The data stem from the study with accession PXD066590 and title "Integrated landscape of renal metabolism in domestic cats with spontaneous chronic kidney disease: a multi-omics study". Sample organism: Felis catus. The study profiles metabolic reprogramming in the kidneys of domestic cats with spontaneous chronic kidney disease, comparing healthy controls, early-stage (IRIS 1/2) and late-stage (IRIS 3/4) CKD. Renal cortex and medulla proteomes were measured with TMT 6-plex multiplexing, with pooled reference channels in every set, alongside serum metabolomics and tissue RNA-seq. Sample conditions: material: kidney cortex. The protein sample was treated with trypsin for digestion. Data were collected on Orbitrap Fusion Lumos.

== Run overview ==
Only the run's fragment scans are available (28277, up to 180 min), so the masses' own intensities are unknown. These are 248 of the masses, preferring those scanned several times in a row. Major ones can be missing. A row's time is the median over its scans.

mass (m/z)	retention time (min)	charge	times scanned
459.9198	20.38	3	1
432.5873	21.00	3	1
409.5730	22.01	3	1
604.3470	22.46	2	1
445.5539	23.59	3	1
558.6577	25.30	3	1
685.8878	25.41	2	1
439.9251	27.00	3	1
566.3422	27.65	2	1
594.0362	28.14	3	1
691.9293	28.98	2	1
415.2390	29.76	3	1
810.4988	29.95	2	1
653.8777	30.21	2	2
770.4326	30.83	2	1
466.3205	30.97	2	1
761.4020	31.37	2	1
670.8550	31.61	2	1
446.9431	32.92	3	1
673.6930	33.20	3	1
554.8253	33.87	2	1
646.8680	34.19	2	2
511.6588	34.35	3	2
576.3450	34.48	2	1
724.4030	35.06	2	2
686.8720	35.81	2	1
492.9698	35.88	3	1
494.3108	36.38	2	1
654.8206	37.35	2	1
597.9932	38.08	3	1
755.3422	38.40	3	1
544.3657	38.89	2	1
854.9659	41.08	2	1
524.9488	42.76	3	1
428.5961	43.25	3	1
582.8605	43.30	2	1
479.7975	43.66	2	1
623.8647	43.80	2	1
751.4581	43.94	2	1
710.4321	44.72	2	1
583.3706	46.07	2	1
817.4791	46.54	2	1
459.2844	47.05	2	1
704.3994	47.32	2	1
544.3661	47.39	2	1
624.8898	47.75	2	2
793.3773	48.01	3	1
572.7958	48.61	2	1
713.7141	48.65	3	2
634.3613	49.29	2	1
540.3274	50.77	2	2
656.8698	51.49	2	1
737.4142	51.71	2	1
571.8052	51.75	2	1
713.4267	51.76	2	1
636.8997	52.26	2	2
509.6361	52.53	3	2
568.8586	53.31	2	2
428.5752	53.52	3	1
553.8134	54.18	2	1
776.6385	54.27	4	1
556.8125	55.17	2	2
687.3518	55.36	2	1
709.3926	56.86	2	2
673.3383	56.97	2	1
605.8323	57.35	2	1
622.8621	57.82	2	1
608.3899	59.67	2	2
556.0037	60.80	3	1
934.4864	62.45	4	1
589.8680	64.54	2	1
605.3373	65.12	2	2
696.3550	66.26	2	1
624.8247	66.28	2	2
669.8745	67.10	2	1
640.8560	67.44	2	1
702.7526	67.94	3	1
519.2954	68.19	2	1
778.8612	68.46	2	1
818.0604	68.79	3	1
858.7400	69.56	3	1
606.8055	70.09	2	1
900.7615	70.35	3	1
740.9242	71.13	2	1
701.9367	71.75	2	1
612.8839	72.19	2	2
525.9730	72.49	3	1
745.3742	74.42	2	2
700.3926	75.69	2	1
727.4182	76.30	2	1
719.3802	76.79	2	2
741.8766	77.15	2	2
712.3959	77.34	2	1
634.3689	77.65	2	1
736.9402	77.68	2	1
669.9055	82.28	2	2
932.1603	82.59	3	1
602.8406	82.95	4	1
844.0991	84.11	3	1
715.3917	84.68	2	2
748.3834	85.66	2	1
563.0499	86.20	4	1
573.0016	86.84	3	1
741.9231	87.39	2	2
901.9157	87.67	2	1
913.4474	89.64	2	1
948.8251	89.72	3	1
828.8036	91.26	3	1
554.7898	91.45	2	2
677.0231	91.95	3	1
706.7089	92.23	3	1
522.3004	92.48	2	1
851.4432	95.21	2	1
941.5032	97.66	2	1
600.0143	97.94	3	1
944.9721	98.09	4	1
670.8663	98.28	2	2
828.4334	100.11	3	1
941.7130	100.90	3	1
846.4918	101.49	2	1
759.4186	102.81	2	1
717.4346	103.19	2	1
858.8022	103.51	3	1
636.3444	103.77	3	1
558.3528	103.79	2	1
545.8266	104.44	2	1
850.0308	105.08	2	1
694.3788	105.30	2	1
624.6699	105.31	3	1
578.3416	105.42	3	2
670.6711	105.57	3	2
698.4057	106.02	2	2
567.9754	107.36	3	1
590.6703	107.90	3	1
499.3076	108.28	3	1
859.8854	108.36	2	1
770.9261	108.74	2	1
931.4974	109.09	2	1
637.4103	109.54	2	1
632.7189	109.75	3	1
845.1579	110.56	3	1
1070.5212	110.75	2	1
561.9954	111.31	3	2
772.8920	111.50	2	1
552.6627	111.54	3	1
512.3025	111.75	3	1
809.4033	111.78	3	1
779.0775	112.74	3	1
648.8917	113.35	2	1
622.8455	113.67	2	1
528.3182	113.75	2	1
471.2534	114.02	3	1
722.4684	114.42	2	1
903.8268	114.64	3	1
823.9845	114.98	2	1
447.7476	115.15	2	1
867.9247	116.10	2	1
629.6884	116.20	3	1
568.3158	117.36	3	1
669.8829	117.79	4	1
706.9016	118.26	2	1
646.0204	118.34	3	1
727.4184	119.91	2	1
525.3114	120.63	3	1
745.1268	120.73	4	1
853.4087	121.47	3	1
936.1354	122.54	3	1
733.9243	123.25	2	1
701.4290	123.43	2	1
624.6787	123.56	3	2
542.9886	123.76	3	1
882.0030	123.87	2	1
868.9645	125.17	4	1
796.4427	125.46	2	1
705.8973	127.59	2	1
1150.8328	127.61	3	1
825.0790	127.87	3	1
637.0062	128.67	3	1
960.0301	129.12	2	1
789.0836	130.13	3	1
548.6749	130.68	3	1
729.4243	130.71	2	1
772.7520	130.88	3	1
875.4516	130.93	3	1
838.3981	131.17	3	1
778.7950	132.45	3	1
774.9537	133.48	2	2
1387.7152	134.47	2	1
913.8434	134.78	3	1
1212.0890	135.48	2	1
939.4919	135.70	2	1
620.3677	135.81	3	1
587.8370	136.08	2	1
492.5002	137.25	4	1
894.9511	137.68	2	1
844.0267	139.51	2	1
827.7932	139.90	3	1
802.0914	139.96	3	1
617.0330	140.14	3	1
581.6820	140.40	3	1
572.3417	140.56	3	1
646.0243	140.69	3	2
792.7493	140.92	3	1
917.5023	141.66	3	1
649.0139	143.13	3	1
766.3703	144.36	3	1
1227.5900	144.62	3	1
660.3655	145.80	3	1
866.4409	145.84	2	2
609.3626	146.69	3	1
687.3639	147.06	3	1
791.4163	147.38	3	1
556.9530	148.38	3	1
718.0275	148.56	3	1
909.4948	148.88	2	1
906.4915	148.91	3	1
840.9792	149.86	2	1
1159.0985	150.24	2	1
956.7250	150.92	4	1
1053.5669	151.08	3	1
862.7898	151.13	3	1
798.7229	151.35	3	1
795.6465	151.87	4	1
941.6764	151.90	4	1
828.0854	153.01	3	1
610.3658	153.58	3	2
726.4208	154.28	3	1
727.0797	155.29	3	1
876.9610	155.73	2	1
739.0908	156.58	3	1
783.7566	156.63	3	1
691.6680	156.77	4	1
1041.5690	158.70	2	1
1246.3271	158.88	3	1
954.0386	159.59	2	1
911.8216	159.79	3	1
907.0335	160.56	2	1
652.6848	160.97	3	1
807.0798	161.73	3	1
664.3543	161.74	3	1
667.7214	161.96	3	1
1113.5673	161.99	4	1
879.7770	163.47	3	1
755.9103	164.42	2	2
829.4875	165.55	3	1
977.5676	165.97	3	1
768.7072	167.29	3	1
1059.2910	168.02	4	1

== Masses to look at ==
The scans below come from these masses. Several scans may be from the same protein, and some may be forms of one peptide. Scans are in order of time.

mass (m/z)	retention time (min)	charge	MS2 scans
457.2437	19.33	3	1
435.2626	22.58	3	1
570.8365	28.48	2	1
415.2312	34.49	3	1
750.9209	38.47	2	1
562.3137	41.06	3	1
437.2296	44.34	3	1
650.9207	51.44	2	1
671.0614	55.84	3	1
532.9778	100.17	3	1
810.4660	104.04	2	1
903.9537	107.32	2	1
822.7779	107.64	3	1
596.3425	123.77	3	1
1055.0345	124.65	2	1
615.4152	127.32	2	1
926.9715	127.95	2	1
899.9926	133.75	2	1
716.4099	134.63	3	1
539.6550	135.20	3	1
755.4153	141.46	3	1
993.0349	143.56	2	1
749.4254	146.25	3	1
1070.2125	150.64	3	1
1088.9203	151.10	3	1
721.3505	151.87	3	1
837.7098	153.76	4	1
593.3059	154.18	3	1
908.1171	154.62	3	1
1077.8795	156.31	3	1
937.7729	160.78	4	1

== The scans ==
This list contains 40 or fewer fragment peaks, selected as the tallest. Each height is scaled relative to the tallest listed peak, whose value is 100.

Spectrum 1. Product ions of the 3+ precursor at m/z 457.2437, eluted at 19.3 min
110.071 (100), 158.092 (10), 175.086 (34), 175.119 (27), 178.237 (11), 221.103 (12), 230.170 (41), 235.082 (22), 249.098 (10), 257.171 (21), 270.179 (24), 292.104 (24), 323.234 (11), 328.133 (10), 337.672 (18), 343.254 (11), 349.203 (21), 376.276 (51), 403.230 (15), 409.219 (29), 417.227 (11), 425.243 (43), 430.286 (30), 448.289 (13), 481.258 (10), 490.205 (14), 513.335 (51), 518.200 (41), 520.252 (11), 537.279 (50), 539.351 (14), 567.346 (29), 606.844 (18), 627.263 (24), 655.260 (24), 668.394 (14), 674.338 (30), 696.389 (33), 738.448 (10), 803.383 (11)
Call: (+229.16)-LSHEHQAYR
Confidence: 0.99
Source protein: Bis(5'-nucleosyl)-tetraphosphatase [asymmetrical] (NUDT2, A0ABI7XF66)
Ion assignments: 175.119 is y1, 409.219 is y3, 537.279 is y4, 674.338 is y5, 337.672 is y5++, 803.383 is y6, 343.254 is b1, 430.286 is b2, 567.346 is b3, 696.389 is b4, 417.227 is b5++, 481.258 is b6++, 158.092 is y1-NH3, 520.252 is y4-NH3, 539.351 is a3, 668.394 is a4, 110.071 is Imm-H, 230.170 is intact tag

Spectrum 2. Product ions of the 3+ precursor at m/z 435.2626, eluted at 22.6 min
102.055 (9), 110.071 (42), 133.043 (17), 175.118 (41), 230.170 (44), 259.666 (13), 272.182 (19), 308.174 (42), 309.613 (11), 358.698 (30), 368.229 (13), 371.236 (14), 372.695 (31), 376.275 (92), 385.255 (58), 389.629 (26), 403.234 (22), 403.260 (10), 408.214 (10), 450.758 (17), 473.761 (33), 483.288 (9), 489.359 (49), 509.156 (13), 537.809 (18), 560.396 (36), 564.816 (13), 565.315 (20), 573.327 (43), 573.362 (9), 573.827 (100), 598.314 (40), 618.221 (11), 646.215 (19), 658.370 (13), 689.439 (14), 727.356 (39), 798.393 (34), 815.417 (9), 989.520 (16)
Call: (+229.16)-NRDEAIK(+229.16)
Confidence: 0.99
Source protein: Myosin-9 (MYH9, A0ABI7YXZ1)
Ion assignments: 376.275 is y1, 489.359 is y2, 560.396 is y3, 689.439 is y4, 308.174 is b3++, 372.695 is b4++, 815.417 is b5, 408.214 is b5++, 483.288 is b2-NH3, 598.314 is b3-NH3, 727.356 is b4-NH3, 798.393 is b5-NH3, 102.055 is Imm-E, 230.170 is intact tag

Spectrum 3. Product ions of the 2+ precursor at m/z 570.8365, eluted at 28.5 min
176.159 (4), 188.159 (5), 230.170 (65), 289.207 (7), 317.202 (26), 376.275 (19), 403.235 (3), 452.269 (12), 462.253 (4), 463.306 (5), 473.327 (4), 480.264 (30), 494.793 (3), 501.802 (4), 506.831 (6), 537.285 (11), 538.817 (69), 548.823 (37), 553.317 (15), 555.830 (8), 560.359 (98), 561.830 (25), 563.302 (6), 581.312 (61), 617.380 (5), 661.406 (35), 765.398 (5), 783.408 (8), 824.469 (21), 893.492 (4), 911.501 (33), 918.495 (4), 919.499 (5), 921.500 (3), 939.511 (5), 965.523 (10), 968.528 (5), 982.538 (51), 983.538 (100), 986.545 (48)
Call: none found

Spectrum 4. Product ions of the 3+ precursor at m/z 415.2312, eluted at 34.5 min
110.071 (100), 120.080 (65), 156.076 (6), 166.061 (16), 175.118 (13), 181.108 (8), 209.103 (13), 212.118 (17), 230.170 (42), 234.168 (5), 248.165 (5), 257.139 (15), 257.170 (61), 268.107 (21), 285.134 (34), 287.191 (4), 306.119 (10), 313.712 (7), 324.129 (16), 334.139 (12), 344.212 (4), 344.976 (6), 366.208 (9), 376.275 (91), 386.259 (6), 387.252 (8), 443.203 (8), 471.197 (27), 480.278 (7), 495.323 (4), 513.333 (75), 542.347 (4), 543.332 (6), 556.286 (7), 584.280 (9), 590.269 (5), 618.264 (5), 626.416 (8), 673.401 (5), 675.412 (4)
Call: FHADFIHK(+229.16)
Confidence: 0.98
Source protein: AB hydrolase-1 domain-containing protein (BPHL, A0ABI7ZMW6)
Ion assignments: 376.275 is y1, 513.333 is y2, 257.170 is y2++, 626.416 is y3, 313.712 is y3++, 480.278 is y6++, 366.208 is y7+++, 285.134 is b2, 471.197 is b4, 618.264 is b5, 495.323 is y2-H2O, 257.139 is a2, 443.203 is a4, 590.269 is a5, 181.108 is HA-CO internal, 209.103 is HA internal, 324.129 is HAD internal, 334.139 is ADF internal, 110.071 is Imm-H, 120.080 is Imm-F, 230.170 is intact tag

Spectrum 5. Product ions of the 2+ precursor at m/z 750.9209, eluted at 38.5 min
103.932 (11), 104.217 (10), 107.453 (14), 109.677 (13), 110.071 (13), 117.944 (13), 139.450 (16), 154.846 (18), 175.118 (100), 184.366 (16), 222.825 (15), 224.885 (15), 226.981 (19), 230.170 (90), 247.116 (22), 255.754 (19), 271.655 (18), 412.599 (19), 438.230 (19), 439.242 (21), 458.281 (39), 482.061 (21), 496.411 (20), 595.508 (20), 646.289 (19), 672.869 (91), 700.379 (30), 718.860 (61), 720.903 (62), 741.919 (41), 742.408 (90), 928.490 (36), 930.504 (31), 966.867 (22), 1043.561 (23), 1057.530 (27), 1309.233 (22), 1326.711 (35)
Call: (+229.16)-IDQNVEELRR
Confidence: 0.98
Source protein: Apolipoprotein A-IV (APOA4, M3W955)
Ion assignments: 175.118 is y1, 1043.561 is y8, 458.281 is b2, 700.379 is b4, 928.490 is b6, 1057.530 is b7, 1326.711 is b9, 741.919 is precursor-H2O++, 742.408 is precursor-NH3++, 230.170 is intact tag

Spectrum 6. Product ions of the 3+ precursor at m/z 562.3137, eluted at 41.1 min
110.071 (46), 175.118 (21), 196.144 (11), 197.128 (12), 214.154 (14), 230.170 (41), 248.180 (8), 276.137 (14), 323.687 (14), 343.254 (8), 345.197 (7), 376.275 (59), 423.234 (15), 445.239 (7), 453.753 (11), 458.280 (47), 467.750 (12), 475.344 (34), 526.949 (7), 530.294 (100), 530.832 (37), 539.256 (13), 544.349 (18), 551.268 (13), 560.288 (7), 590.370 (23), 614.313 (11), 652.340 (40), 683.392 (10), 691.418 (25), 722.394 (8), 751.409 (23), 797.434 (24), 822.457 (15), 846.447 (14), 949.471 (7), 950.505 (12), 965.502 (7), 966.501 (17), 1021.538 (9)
Call: QIATLHAQMTDVK(+229.16)
Confidence: 0.99
Source protein: Myosin-9 (MYH9, A0ABI7YXZ1)
Ion assignments: 376.275 is y1, 475.344 is y2, 590.370 is y3, 691.418 is y4, 822.457 is y5, 722.394 is y11++, 323.687 is b6-H2O++, 846.447 is b8-NH3, 423.234 is b8-H2O++, 214.154 is a2, 110.071 is Imm-H, 230.170 is intact tag

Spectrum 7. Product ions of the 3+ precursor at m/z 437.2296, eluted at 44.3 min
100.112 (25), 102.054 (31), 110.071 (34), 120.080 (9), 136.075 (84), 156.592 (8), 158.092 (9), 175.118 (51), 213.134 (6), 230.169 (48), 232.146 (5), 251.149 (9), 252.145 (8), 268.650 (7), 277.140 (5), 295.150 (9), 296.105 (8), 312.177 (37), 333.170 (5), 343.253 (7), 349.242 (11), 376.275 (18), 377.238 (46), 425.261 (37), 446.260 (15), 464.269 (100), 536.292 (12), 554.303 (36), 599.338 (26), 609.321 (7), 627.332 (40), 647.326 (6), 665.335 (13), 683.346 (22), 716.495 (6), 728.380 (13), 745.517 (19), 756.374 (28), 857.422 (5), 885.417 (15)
Call: (+229.16)-FSYEELHR
Confidence: 0.99
Source protein: Mitochondrial glutathione transporter SLC25A40 (PACC1, A0ABI7ZA57)
Ion assignments: 175.118 is y1, 312.177 is y2, 156.592 is y2++, 425.261 is y3, 213.134 is y3++, 554.303 is y4, 683.346 is y5, 377.238 is b1, 464.269 is b2, 627.332 is b3, 756.374 is b4, 885.417 is b5, 158.092 is y1-NH3, 295.150 is y2-NH3, 536.292 is y4-H2O, 268.650 is y4-H2O++, 665.335 is y5-H2O, 333.170 is y5-H2O++, 446.260 is b2-H2O, 609.321 is b3-H2O, 349.242 is a1, 599.338 is a3, 728.380 is a4, 857.422 is a5, 251.149 is LH internal, 102.054 is Imm-E, 110.071 is Imm-H, 120.080 is Imm-F, 136.075 is Imm-Y, 230.169 is intact tag

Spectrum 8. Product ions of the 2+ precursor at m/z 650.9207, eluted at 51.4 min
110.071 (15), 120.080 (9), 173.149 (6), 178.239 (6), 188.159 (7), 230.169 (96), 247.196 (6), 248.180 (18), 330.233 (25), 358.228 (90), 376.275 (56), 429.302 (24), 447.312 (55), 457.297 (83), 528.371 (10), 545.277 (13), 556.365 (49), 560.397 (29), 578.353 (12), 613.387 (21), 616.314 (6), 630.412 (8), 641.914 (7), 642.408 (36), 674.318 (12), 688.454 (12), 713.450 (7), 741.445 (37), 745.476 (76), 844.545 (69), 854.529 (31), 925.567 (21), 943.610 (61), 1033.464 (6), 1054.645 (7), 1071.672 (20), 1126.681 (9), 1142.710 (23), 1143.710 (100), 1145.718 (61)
Call: (+229.16)-QVVGQLAK(+229.16)
Confidence: 0.99
Source protein: Succinate--CoA ligase [GDP-forming] subunit beta, mitochondrial (SUCLG2, A0ABI7W7C0)
Ion assignments: 376.275 is y1, 447.312 is y2, 560.397 is y3, 688.454 is y4, 745.476 is y5, 844.545 is y6, 943.610 is y7, 358.228 is b1, 457.297 is b2, 556.365 is b3, 613.387 is b4, 741.445 is b5, 854.529 is b6, 925.567 is b7, 330.233 is a1, 429.302 is a2, 528.371 is a3, 713.450 is a5, 641.914 is precursor-H2O++, 642.408 is precursor-NH3++, 230.169 is intact tag

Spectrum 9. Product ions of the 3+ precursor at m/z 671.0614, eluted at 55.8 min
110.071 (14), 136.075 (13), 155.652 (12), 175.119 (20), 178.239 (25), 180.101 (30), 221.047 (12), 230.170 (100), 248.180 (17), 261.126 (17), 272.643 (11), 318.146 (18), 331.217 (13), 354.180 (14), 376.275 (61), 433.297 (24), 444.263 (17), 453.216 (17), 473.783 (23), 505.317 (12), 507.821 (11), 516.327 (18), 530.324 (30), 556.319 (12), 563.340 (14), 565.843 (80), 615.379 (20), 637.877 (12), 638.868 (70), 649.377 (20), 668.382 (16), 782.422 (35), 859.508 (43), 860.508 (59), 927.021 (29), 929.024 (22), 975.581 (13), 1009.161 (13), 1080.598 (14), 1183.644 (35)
Call: (+229.16)-EK(+229.16)ETLAVNYEK(+229.16)
Confidence: 0.98
Source protein: Coiled-coil domain containing 6 (CCDC6, A0ABI7XRV0)
Ion assignments: 376.275 is y1, 505.317 is y2, 668.382 is y3, 782.422 is y4, 473.783 is b4++, 530.324 is b5++, 565.843 is b6++, 615.379 is b7++, 331.217 is a1, 136.075 is Imm-Y, 230.170 is intact tag

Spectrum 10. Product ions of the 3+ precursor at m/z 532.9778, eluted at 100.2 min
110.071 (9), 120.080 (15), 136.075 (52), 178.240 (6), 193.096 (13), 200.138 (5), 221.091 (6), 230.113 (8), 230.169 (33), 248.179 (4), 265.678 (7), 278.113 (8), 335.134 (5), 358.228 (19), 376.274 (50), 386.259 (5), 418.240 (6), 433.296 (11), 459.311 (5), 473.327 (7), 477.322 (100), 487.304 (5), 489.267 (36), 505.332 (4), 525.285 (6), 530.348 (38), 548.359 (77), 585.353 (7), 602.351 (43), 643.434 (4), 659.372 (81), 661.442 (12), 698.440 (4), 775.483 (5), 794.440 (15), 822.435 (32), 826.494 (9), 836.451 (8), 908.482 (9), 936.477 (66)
Call: (+229.16)-QMIGYNLATK(+229.16)
Confidence: 0.99
Source protein: Succinate--CoA ligase [GDP-forming] subunit beta, mitochondrial (SUCLG2, A0ABI7W7C0)
Ion assignments: 376.274 is y1, 477.322 is y2, 548.359 is y3, 661.442 is y4, 775.483 is y5, 358.228 is b1, 489.267 is b2, 602.351 is b3, 659.372 is b4, 822.435 is b5, 936.477 is b6, 459.311 is y2-H2O, 530.348 is y3-H2O, 265.678 is y3-H2O++, 643.434 is y4-H2O, 794.440 is a5, 908.482 is a6, 193.096 is GY-CO internal, 221.091 is GY internal, 278.113 is YN internal, 335.134 is GYN internal, 136.075 is Imm-Y, 230.169 is intact tag

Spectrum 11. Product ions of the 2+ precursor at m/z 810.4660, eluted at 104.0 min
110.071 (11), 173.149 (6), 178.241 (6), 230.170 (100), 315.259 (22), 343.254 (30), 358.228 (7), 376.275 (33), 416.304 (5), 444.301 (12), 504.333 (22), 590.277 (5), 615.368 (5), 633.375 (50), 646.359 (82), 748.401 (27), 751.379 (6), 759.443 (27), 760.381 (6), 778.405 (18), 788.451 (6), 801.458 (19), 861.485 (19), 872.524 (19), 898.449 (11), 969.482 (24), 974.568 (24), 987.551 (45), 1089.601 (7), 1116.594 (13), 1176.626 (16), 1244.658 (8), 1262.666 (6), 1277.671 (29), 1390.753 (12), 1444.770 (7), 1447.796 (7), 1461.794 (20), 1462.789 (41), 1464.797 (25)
Call: (+229.16)-LTSDIIDEQK(+229.16)
Confidence: 0.99
Source protein: N-ribosyldihydronicotinamide:quinone dehydrogenase 2 (NQO2, A0ABI7XSZ0)
Ion assignments: 376.275 is y1, 504.333 is y2, 633.375 is y3, 748.401 is y4, 861.485 is y5, 974.568 is y6, 1089.601 is y7, 1176.626 is y8, 1277.671 is y9, 343.254 is b1, 444.301 is b2, 646.359 is b4, 759.443 is b5, 872.524 is b6, 987.551 is b7, 1116.594 is b8, 1244.658 is b9, 615.368 is y3-H2O, 315.259 is a1, 416.304 is a2, 801.458 is precursor-H2O++, 230.170 is intact tag

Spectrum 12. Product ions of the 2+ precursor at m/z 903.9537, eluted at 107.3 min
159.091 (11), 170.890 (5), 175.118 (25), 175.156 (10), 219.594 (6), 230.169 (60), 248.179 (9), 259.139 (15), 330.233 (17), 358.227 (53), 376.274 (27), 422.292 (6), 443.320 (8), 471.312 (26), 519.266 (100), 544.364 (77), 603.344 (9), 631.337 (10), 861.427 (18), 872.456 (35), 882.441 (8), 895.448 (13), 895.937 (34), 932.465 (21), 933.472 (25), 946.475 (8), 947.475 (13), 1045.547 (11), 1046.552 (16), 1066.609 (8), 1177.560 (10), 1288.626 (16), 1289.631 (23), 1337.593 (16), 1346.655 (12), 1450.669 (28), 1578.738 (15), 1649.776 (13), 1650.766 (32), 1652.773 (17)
Call: (+229.16)-QLC(+57.02)TEALQDGWTR
Confidence: 0.99
Source protein: L-fuconate dehydratase (ENOSF1, A0ABI7WES6)
Ion assignments: 175.118 is y1, 519.266 is y4, 946.475 is y8, 358.227 is b1, 471.312 is b2, 631.337 is b3, 861.427 is b5, 932.465 is b6, 1045.547 is b7, 1288.626 is b9, 259.139 is y2-NH3, 330.233 is a1, 443.320 is a2, 603.344 is a3, 895.448 is precursor-NH3++, 159.091 is Imm-W, 230.169 is intact tag, 933.472 is b6 isotope, 1289.631 is b9 isotope

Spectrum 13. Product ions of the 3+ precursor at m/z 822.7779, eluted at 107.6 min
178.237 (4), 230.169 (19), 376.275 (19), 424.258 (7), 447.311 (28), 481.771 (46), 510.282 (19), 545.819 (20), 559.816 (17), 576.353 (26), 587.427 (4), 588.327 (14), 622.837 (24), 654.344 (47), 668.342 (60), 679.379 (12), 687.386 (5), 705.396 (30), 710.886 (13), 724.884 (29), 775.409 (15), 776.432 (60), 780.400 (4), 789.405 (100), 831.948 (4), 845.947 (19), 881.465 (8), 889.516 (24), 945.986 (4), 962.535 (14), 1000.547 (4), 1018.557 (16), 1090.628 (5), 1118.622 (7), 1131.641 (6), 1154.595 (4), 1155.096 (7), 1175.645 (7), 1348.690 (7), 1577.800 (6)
Call: (+229.16)-K(+229.16)MEDGVGC(+57.02)LEIAEEAK(+229.16)
Confidence: 0.99
Source protein: Myosin-9 (MYH9, A0ABI7YXZ1)
Ion assignments: 376.275 is y1, 447.311 is y2, 576.353 is y3, 705.396 is y4, 776.432 is y5, 889.516 is y6, 1018.557 is y7, 1131.641 is y8, 1348.690 is y10, 587.427 is b1, 424.258 is b3++, 962.535 is b4, 481.771 is b4++, 510.282 is b5++, 1118.622 is b6, 559.816 is b6++, 1175.645 is b7, 588.327 is b7++, 668.342 is b8++, 724.884 is b9++, 1577.800 is b10, 789.405 is b10++, 845.947 is b11++, 881.465 is b12++, 945.986 is b13++, 687.386 is y4-H2O, 1000.547 is y7-H2O, 780.400 is b10-H2O++, 1090.628 is a6, 230.169 is intact tag

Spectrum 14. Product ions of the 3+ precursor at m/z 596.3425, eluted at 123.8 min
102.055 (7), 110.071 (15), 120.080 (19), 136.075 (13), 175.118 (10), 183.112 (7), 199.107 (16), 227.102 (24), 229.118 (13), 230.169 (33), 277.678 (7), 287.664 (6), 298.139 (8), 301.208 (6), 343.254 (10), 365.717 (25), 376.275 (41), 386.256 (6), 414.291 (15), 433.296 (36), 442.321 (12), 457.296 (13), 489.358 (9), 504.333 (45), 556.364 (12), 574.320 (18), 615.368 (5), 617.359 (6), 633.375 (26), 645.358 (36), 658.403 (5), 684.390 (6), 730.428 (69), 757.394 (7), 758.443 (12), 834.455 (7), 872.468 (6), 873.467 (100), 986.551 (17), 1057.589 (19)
Call: (+229.16)-AIC(+57.02)ALDLAPEAGK(+229.16)
Confidence: 0.99
Source protein: WD repeat-containing protein 54 beta-propeller domain-containing protein (WDR54, A0ABI7YEN1)
Ion assignments: 376.275 is y1, 433.296 is y2, 504.333 is y3, 633.375 is y4, 730.428 is y5, 365.717 is y5++, 301.208 is b1, 414.291 is b2, 574.320 is b3, 645.358 is b4, 758.443 is b5, 873.467 is b6, 986.551 is b7, 1057.589 is b8, 615.368 is y4-H2O, 617.359 is a4, 199.107 is PE-CO internal, 227.102 is PE internal, 229.118 is LD internal, 298.139 is APE internal, 102.055 is Imm-E, 230.169 is intact tag

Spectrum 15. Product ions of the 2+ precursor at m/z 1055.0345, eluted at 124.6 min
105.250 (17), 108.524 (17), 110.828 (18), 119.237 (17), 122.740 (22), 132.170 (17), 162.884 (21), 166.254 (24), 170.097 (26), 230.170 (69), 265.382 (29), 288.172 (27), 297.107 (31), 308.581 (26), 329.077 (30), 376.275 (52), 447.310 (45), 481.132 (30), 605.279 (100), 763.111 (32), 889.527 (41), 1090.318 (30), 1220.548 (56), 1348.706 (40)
Relative to scan 13, this peptide measures about 357.26 Da lighter. Recurring here: that scan's y1, y2, y6 and y10. Moved by the same mass: that scan's b4 to 605.279 (b3 here), b10 to 1220.548 (b9 here).
Call: (+229.16)-MEDGVGC(+57.02)LEIAEEAK(+229.16)
Confidence: 0.90
Source protein: Myosin-9 (MYH9, A0ABI7YXZ1)
Ion assignments: 376.275 is y1, 447.310 is y2, 889.527 is y6, 1348.706 is y10, 605.279 is b3, 1220.548 is b9, 230.170 is intact tag

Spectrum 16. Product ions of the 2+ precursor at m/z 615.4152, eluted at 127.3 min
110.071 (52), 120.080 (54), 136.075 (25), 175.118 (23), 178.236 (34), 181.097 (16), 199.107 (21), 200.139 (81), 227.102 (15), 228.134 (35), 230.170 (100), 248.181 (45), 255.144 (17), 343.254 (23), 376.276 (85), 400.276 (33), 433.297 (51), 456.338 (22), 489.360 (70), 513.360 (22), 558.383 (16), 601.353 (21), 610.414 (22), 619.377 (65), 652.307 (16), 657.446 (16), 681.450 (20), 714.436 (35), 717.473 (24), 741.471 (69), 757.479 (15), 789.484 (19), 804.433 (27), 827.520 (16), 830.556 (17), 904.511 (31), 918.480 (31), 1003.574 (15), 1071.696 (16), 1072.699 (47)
Call: (+229.16)-GLLLDLK(+229.16)
Confidence: 0.45
Alternative assignments: (+229.16)-GLILDIK(+229.16), 0.45; something else, 0.10
The I/L forms fit the peaks equally well.
Source protein: a variant or close relative of Calcium-transporting ATPase (ATP2B3, A0ABI7VRQ7)
Ion assignments (top candidate): 376.276 is y1, 489.360 is y2, 717.473 is y4, 830.556 is y5, 400.276 is b2, 513.360 is b3, 741.471 is b5, 230.170 is intact tag

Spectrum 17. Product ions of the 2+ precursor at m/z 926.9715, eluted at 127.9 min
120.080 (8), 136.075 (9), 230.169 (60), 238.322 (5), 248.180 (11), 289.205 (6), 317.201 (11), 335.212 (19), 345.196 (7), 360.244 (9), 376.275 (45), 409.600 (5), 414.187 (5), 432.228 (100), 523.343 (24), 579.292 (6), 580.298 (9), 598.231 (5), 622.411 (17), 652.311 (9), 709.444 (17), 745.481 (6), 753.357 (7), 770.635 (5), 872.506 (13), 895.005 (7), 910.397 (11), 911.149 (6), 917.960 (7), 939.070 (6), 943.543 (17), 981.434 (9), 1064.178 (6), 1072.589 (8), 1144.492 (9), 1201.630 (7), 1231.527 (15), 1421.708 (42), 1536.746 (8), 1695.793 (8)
Call: (+229.16)-SN(+0.98)GYEEAYSVFK(+229.16)
Confidence: 0.99
Source protein: Platelet-activating factor acetylhydrolase IB subunit beta (PAFAH1B1, B0LSW3)
Ion assignments: 376.275 is y1, 523.343 is y2, 622.411 is y3, 709.444 is y4, 872.506 is y5, 943.543 is y6, 1072.589 is y7, 1201.630 is y8, 1421.708 is y10, 1536.746 is y11, 317.201 is b1, 432.228 is b2, 652.311 is b4, 910.397 is b6, 981.434 is b7, 1144.492 is b8, 1231.527 is b9, 289.205 is a1, 917.960 is precursor-H2O++, 120.080 is Imm-F, 136.075 is Imm-Y, 230.169 is intact tag

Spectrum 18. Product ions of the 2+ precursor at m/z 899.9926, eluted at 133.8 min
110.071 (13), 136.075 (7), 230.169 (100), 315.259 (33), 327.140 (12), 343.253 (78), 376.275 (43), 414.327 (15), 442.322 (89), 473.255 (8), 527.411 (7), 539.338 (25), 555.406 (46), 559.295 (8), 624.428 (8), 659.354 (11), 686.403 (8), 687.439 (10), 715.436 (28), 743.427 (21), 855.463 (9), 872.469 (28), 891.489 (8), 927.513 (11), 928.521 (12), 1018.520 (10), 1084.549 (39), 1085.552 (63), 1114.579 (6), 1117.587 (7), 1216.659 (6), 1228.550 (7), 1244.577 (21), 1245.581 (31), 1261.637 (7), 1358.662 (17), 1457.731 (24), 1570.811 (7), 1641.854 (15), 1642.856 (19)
Call: (+229.16)-LVIC(+57.02)PDEGFYK(+229.16)
Confidence: 0.99
Source protein: Ubiquitin conjugating enzyme E2 M (UBE2M, A0ABI8APN5)
Ion assignments: 376.275 is y1, 539.338 is y2, 686.403 is y3, 743.427 is y4, 872.469 is y5, 1084.549 is y7, 1244.577 is y8, 343.253 is b1, 442.322 is b2, 555.406 is b3, 715.436 is b4, 927.513 is b6, 315.259 is a1, 414.327 is a2, 527.411 is a3, 687.439 is a4, 136.075 is Imm-Y, 230.169 is intact tag, 928.521 is b6 isotope, 1245.581 is y8 isotope

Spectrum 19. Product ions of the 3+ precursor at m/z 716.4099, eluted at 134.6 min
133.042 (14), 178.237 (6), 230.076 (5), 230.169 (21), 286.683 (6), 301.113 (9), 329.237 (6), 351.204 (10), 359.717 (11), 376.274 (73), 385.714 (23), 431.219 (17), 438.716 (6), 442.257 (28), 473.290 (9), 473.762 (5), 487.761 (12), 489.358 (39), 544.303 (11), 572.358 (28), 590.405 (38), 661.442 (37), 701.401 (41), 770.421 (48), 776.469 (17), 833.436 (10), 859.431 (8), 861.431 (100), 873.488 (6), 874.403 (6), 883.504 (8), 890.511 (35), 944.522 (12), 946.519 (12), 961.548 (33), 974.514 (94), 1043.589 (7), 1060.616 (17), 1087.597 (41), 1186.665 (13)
Call: (+229.16)-VSGVEC(+57.02)IIVANDATIK(+229.16)
Confidence: 0.99
Source protein: methylcrotonoyl-CoA carboxylase (MCCC2, A0ABI8ABF5)
Ion assignments: 376.274 is y1, 489.358 is y2, 590.405 is y3, 661.442 is y4, 776.469 is y5, 890.511 is y6, 961.548 is y7, 1060.616 is y8, 329.237 is b1, 473.290 is b3, 572.358 is b4, 701.401 is b5, 861.431 is b6, 974.514 is b7, 1087.597 is b8, 1186.665 is b9, 873.488 is y6-NH3, 944.522 is y7-NH3, 1043.589 is y8-NH3, 833.436 is a6, 946.519 is a7, 230.076 is ND internal, 301.113 is AND internal, 133.042 is Imm-C(cam), 230.169 is intact tag

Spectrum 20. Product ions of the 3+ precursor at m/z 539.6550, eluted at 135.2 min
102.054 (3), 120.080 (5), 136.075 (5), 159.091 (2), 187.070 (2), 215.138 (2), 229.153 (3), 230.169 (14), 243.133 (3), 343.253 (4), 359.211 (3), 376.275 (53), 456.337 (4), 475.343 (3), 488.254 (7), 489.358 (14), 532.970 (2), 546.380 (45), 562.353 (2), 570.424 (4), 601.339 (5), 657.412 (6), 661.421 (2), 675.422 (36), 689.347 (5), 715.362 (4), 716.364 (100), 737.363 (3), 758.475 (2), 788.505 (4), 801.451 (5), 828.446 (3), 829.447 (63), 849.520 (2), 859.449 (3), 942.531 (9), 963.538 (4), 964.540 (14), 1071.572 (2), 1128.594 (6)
Call: (+229.16)-EEIDIIEGIK(+229.16)
Confidence: 0.99
Source protein: Succinate--CoA ligase [GDP-forming] subunit beta, mitochondrial (SUCLG2, A0ABI7W7C0)
Ion assignments: 376.275 is y1, 489.358 is y2, 546.380 is y3, 675.422 is y4, 788.505 is y5, 359.211 is b1, 488.254 is b2, 601.339 is b3, 716.364 is b4, 829.447 is b5, 942.531 is b6, 1071.572 is b7, 1128.594 is b8, 657.412 is y4-H2O, 801.451 is a5, 187.070 is EG internal, 215.138 is EI-CO internal, 243.133 is EI internal, 102.054 is Imm-E, 230.169 is intact tag

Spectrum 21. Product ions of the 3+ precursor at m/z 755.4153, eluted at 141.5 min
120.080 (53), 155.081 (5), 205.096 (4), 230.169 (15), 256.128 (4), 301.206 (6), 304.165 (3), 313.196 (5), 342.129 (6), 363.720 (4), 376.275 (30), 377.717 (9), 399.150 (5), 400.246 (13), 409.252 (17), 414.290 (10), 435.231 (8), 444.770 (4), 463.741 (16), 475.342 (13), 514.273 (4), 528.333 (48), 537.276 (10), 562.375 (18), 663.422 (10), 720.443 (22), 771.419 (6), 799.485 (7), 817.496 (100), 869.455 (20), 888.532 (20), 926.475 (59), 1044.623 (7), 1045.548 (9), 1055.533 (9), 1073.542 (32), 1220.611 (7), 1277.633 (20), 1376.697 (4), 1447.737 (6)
Call: none found

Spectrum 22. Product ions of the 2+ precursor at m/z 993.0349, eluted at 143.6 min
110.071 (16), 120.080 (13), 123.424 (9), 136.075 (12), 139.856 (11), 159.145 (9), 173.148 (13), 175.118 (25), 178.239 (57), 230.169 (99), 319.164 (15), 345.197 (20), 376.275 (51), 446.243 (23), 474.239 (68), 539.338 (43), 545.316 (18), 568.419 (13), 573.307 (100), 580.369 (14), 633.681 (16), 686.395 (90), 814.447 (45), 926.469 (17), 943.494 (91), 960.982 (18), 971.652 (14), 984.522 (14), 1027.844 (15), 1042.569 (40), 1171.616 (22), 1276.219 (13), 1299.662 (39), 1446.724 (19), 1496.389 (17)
Call: (+229.16)-DEVIQEVQEFYK(+229.16)
Confidence: 0.99
Source protein: CD9 antigen (CD9, P40239)
Ion assignments: 376.275 is y1, 539.338 is y2, 1171.616 is y7, 345.197 is b1, 474.239 is b2, 573.307 is b3, 686.395 is b4, 814.447 is b5, 943.494 is b6, 1042.569 is b7, 1299.662 is b9, 1446.724 is b10, 926.469 is b6-NH3, 446.243 is a2, 545.316 is a3, 984.522 is precursor-NH3++, 120.080 is Imm-F, 136.075 is Imm-Y, 230.169 is intact tag

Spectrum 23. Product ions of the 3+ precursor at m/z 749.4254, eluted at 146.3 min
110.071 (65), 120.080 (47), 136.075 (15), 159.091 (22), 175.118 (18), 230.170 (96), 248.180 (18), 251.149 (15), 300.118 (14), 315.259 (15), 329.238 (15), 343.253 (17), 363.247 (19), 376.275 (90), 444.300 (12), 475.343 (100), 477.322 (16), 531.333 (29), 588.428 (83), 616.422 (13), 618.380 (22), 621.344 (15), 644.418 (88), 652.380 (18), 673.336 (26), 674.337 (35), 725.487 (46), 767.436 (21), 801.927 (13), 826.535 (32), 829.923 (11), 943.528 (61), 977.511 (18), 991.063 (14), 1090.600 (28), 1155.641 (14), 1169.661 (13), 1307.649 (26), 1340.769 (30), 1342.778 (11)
Call: (+229.16)-LTSLPSDFC(+57.02)GLTHLVK(+229.16)
Confidence: 0.99
Source protein: Leucine rich repeat containing 59 (LRRC59, A0ABI8ADK7)
Ion assignments: 376.275 is y1, 475.343 is y2, 588.428 is y3, 725.487 is y4, 363.247 is y4++, 826.535 is y5, 801.927 is y12++, 343.253 is b1, 444.300 is b2, 531.333 is b3, 644.418 is b4, 943.528 is b7, 1090.600 is b8, 1307.649 is b10, 829.923 is b13++, 315.259 is a1, 616.422 is a4, 251.149 is HL internal, 300.118 is PSD internal, 110.071 is Imm-H, 120.080 is Imm-F, 230.170 is intact tag

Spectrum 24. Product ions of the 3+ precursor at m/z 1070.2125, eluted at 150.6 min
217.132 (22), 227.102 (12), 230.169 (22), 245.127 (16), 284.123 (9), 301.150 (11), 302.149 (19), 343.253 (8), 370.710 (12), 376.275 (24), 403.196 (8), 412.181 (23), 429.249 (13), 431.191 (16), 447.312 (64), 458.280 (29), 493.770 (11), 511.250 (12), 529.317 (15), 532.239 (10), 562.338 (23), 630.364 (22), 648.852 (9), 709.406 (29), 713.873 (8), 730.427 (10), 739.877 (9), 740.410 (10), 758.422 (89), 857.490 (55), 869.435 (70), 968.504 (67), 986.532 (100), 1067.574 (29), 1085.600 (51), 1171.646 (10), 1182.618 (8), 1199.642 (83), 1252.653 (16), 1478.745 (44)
Call: (+229.16)-IDATQVEVNPFGETPEGQVVC(+57.02)FDAK(+229.16)
Confidence: 0.99
Source protein: Succinate--CoA ligase [GDP-forming] subunit beta, mitochondrial (SUCLG2, A0ABI7W7C0)
Ion assignments: 376.275 is y1, 447.312 is y2, 562.338 is y3, 709.406 is y4, 869.435 is y5, 968.504 is y6, 1067.574 is y7, 1252.653 is y9, 1478.745 is y11, 739.877 is y11++, 343.253 is b1, 458.280 is b2, 529.317 is b3, 630.364 is b4, 758.422 is b5, 857.490 is b6, 986.532 is b7, 1085.600 is b8, 1199.642 is b9, 740.410 is b5-H2O, 1182.618 is b9-NH3, 730.427 is a5, 1171.646 is a9, 217.132 is PF-CO internal, 227.102 is PE internal, 245.127 is PF internal, 284.123 is PEG internal, 301.150 is ATQ internal, 302.149 is PFG internal, 412.181 is PEGQ internal, 431.191 is PFGE internal, 511.250 is PEGQV internal, 532.239 is PFGET internal, 230.169 is intact tag

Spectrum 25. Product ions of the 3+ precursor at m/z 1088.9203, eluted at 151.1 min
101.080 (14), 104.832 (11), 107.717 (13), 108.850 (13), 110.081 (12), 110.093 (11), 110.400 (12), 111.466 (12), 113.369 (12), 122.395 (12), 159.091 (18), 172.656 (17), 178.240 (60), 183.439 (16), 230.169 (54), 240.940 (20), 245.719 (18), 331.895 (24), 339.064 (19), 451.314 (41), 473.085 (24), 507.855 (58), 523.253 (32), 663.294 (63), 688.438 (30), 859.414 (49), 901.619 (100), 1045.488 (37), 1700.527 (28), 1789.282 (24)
Call: (+229.16)-C(+57.02)GESPVWEEASDSLLFVDIPAK(+229.16)K(+229.16)
Confidence: 0.90
Source protein: Regucalcin (RGN, A0ABI7W8U4)
Ion assignments: 901.619 is y4, 451.314 is y4++, 507.855 is y5++, 688.438 is y8++, 663.294 is b4, 859.414 is b6, 1045.488 is b7, 159.091 is Imm-W, 230.169 is intact tag

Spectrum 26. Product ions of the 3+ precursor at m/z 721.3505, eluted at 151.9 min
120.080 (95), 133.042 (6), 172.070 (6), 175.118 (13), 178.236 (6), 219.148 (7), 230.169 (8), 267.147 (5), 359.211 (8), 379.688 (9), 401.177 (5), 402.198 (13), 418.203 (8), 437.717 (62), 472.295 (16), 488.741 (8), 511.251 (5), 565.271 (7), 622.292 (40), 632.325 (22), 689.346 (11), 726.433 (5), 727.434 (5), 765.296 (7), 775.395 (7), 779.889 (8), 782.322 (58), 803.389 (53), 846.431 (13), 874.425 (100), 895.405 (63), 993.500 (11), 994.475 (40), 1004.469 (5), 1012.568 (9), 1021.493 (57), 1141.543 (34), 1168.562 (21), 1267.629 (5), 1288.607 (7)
Call: (+229.16)-ELC(+57.02)GNAFFVLC(+57.02)GFNER
Confidence: 0.99
Source protein: Lipase A, lysosomal acid type (LIPA, A0ABI7WC50)
Ion assignments: 175.118 is y1, 418.203 is y3, 565.271 is y4, 622.292 is y5, 782.322 is y6, 895.405 is y7, 994.475 is y8, 1141.543 is y9, 1288.607 is y10, 359.211 is b1, 472.295 is b2, 632.325 is b3, 689.346 is b4, 803.389 is b5, 874.425 is b6, 1021.493 is b7, 1168.562 is b8, 1267.629 is b9, 401.177 is y3-NH3, 765.296 is y6-NH3, 1004.469 is b7-NH3, 775.395 is a5, 846.431 is a6, 993.500 is a7, 172.070 is GN internal, 120.080 is Imm-F, 133.042 is Imm-C(cam), 230.169 is intact tag

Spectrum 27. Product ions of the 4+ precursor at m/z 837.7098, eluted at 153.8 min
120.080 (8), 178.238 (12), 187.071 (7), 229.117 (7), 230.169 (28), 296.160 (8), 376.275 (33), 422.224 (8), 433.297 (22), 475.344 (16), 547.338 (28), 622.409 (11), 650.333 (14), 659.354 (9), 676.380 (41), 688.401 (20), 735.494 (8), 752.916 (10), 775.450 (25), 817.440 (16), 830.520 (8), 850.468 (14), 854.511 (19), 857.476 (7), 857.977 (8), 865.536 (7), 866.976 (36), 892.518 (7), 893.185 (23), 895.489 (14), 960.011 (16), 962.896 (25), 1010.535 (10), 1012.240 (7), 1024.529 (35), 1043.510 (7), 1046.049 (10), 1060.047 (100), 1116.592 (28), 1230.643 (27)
Call: (+229.16)-SGFEPASLK(+229.16)EEVGEEAIVELVENGK(+229.16)
Confidence: 0.99
Source protein: Myosin-9 (MYH9, A0ABI7YXZ1)
Ion assignments: 376.275 is y1, 433.297 is y2, 547.338 is y3, 676.380 is y4, 775.450 is y5, 857.977 is y14++, 650.333 is b4, 688.401 is b9++, 752.916 is b10++, 817.440 is b11++, 866.976 is b12++, 895.489 is b13++, 960.011 is b14++, 1024.529 is b15++, 1060.047 is b16++, 1116.592 is b17++, 1230.643 is b19++, 659.354 is y4-NH3, 187.071 is GE internal, 229.117 is EV internal, 120.080 is Imm-F, 230.169 is intact tag

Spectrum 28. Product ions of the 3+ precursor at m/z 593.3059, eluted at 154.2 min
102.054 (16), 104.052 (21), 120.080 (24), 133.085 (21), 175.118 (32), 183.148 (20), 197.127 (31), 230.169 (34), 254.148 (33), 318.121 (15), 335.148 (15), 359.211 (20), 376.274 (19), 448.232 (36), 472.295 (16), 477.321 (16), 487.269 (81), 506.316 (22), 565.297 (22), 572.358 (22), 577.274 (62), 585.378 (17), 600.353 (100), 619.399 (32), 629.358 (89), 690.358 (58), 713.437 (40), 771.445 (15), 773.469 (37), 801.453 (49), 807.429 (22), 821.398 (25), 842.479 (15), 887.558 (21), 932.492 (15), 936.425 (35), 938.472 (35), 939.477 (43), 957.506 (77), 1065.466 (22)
Call: (+229.16)-EQLLEDMLELC(+57.02)R
Confidence: 0.99
Source protein: Protein FAM151A (FAM151A, A0ABI7YS76)
Ion assignments: 175.118 is y1, 335.148 is y2, 448.232 is y3, 577.274 is y4, 690.358 is y5, 821.398 is y6, 936.425 is y7, 1065.466 is y8, 359.211 is b1, 487.269 is b2, 600.353 is b3, 713.437 is b4, 842.479 is b5, 957.506 is b6, 318.121 is y2-NH3, 572.358 is a3, 102.054 is Imm-E, 104.052 is Imm-M, 230.169 is intact tag

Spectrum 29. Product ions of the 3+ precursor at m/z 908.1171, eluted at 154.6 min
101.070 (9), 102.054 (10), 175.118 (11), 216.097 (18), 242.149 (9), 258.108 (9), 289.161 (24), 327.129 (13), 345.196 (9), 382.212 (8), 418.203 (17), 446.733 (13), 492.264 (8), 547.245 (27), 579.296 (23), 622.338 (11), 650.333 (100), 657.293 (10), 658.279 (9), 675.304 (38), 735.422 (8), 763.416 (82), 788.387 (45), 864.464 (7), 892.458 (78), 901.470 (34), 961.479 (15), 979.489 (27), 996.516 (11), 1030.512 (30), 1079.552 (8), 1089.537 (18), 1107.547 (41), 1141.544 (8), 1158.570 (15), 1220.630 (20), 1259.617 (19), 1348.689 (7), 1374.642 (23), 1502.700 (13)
Call: (+229.16)-DFSALESQLQDTQELLQEENR
Confidence: 0.99
Source protein: Myosin-9 (MYH9, A0ABI7YXZ1)
Ion assignments: 175.118 is y1, 289.161 is y2, 418.203 is y3, 547.245 is y4, 675.304 is y5, 788.387 is y6, 901.470 is y7, 1030.512 is y8, 1158.570 is y9, 1259.617 is y10, 1374.642 is y11, 1502.700 is y12, 345.196 is b1, 492.264 is b2, 579.296 is b3, 650.333 is b4, 763.416 is b5, 892.458 is b6, 979.489 is b7, 1107.547 is b8, 1220.630 is b9, 1348.689 is b10, 657.293 is y5-H2O, 658.279 is y5-NH3, 1141.544 is y9-NH3, 961.479 is b7-H2O, 1089.537 is b8-H2O, 622.338 is a4, 735.422 is a5, 864.464 is a6, 1079.552 is a8, 216.097 is SQ internal, 242.149 is QL internal, 258.108 is QE internal, 101.070 is Imm-Q, 102.054 is Imm-E

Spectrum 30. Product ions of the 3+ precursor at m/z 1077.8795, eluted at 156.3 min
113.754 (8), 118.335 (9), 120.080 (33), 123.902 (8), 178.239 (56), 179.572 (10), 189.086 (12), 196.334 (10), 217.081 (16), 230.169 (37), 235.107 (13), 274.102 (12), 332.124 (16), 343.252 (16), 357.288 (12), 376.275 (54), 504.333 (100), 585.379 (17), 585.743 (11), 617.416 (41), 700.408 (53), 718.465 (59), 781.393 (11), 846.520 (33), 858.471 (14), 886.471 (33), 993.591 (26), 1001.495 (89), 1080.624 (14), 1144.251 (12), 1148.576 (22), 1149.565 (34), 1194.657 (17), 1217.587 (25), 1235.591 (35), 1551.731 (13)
Call: (+229.16)-LLEDGEDFSLSDALDTSNSFQTIQK(+229.16)
Confidence: 0.99
Source protein: IF rod domain-containing protein (KRT18, A0ABI8AM73)
Ion assignments: 376.275 is y1, 504.333 is y2, 617.416 is y3, 718.465 is y4, 846.520 is y5, 993.591 is y6, 1080.624 is y7, 1194.657 is y8, 343.252 is b1, 585.379 is b3, 700.408 is b4, 886.471 is b6, 1001.495 is b7, 1148.576 is b8, 1235.591 is b9, 1217.587 is b9-H2O, 858.471 is a6, 189.086 is TS internal, 217.081 is DT internal, 235.107 is FS internal, 274.102 is SDA internal, 120.080 is Imm-F, 230.169 is intact tag

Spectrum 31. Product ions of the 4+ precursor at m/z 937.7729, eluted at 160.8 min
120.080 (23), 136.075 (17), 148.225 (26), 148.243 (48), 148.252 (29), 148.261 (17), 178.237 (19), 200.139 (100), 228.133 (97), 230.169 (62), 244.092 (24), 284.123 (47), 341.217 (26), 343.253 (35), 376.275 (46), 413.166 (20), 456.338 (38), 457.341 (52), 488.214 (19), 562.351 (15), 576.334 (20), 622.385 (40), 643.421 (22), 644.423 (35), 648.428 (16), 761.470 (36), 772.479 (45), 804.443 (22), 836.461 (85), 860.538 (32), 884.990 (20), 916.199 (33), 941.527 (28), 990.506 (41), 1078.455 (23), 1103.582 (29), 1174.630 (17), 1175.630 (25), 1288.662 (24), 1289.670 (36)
Call: (+229.16)-K(+229.16)LDVSIEPSEDPLFPADELYGIVGTNLK(+229.16) as its M+1 isotope
Confidence: 0.90
Source protein: methylcrotonoyl-CoA carboxylase (MCCC2, A0ABI8ABF5)
Ion assignments: 376.275 is y1, 761.470 is y5, 860.538 is y6, 622.385 is b7++, 836.461 is b11++, 884.990 is b12++, 941.527 is b13++, 284.123 is PAD internal, 413.166 is PADE internal, 120.080 is Imm-F, 136.075 is Imm-Y, 230.169 is intact tag

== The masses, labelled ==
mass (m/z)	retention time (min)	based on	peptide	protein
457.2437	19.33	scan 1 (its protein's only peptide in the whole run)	(+229.16)-LSHEHQAYR	NUDT2 (rests on one peptide)
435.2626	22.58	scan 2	(+229.16)-NRDEAIK(+229.16)	MYH9
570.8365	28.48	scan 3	unlabelled	-
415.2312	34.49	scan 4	FHADFIHK(+229.16)	BPHL
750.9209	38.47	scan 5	(+229.16)-IDQNVEELRR	APOA4
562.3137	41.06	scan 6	QIATLHAQMTDVK(+229.16)	MYH9
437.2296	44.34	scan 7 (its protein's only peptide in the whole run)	(+229.16)-FSYEELHR	PACC1 (rests on one peptide)
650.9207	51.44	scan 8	(+229.16)-QVVGQLAK(+229.16)	SUCLG2
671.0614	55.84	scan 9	(+229.16)-EK(+229.16)ETLAVNYEK(+229.16)	CCDC6
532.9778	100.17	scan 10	(+229.16)-QMIGYNLATK(+229.16)	SUCLG2
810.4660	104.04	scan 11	(+229.16)-LTSDIIDEQK(+229.16)	NQO2
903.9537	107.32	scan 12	(+229.16)-QLC(+57.02)TEALQDGWTR	ENOSF1
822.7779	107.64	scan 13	(+229.16)-K(+229.16)MEDGVGC(+57.02)LEIAEEAK(+229.16)	MYH9
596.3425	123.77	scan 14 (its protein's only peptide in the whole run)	(+229.16)-AIC(+57.02)ALDLAPEAGK(+229.16)	WDR54 (rests on one peptide)
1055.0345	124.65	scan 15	(+229.16)-MEDGVGC(+57.02)LEIAEEAK(+229.16)	MYH9
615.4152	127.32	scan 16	(+229.16)-GLLLDLK(+229.16) (I or L uncertain)	a variant or close relative of ATP2B3
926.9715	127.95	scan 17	(+229.16)-SN(+0.98)GYEEAYSVFK(+229.16)	PAFAH1B1
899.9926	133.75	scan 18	(+229.16)-LVIC(+57.02)PDEGFYK(+229.16)	UBE2M
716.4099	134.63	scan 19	(+229.16)-VSGVEC(+57.02)IIVANDATIK(+229.16)	MCCC2
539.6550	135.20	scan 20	(+229.16)-EEIDIIEGIK(+229.16)	SUCLG2
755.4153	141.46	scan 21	unlabelled	-
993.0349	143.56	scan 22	(+229.16)-DEVIQEVQEFYK(+229.16)	CD9
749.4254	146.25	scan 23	(+229.16)-LTSLPSDFC(+57.02)GLTHLVK(+229.16)	LRRC59
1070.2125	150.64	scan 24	(+229.16)-IDATQVEVNPFGETPEGQVVC(+57.02)FDAK(+229.16)	SUCLG2
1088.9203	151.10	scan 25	(+229.16)-C(+57.02)GESPVWEEASDSLLFVDIPAK(+229.16)K(+229.16)	RGN
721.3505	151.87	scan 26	(+229.16)-ELC(+57.02)GNAFFVLC(+57.02)GFNER	LIPA
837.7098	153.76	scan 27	(+229.16)-SGFEPASLK(+229.16)EEVGEEAIVELVENGK(+229.16)	MYH9
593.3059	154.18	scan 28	(+229.16)-EQLLEDMLELC(+57.02)R	FAM151A
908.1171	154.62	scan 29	(+229.16)-DFSALESQLQDTQELLQEENR	MYH9
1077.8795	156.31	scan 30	(+229.16)-LLEDGEDFSLSDALDTSNSFQTIQK(+229.16)	KRT18
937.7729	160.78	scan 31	(+229.16)-K(+229.16)LDVSIEPSEDPLFPADELYGIVGTNLK(+229.16) as its M+1 isotope	MCCC2

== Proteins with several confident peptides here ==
- Scans 2, 6, 13, 15, 27 and 29: 6 peptides of Myosin-9 (MYH9, A0ABI7YXZ1). These scans cover residues 39-63, 1323-1343, 1379-1391, 1393-1408 and 1653-1659 of its 1981 residues.
- Scans 8, 10, 20 and 24: 4 peptides of Succinate--CoA ligase [GDP-forming] subunit beta, mitochondrial (SUCLG2, A0ABI7W7C0). These scans cover residues 111-128, 191-200 and 235-259 of its 454 residues.
- Scans 19 and 31: 2 peptides of methylcrotonoyl-CoA carboxylase (MCCC2, A0ABI8ABF5). These scans cover residues 126-141 and 341-368 of its 605 residues.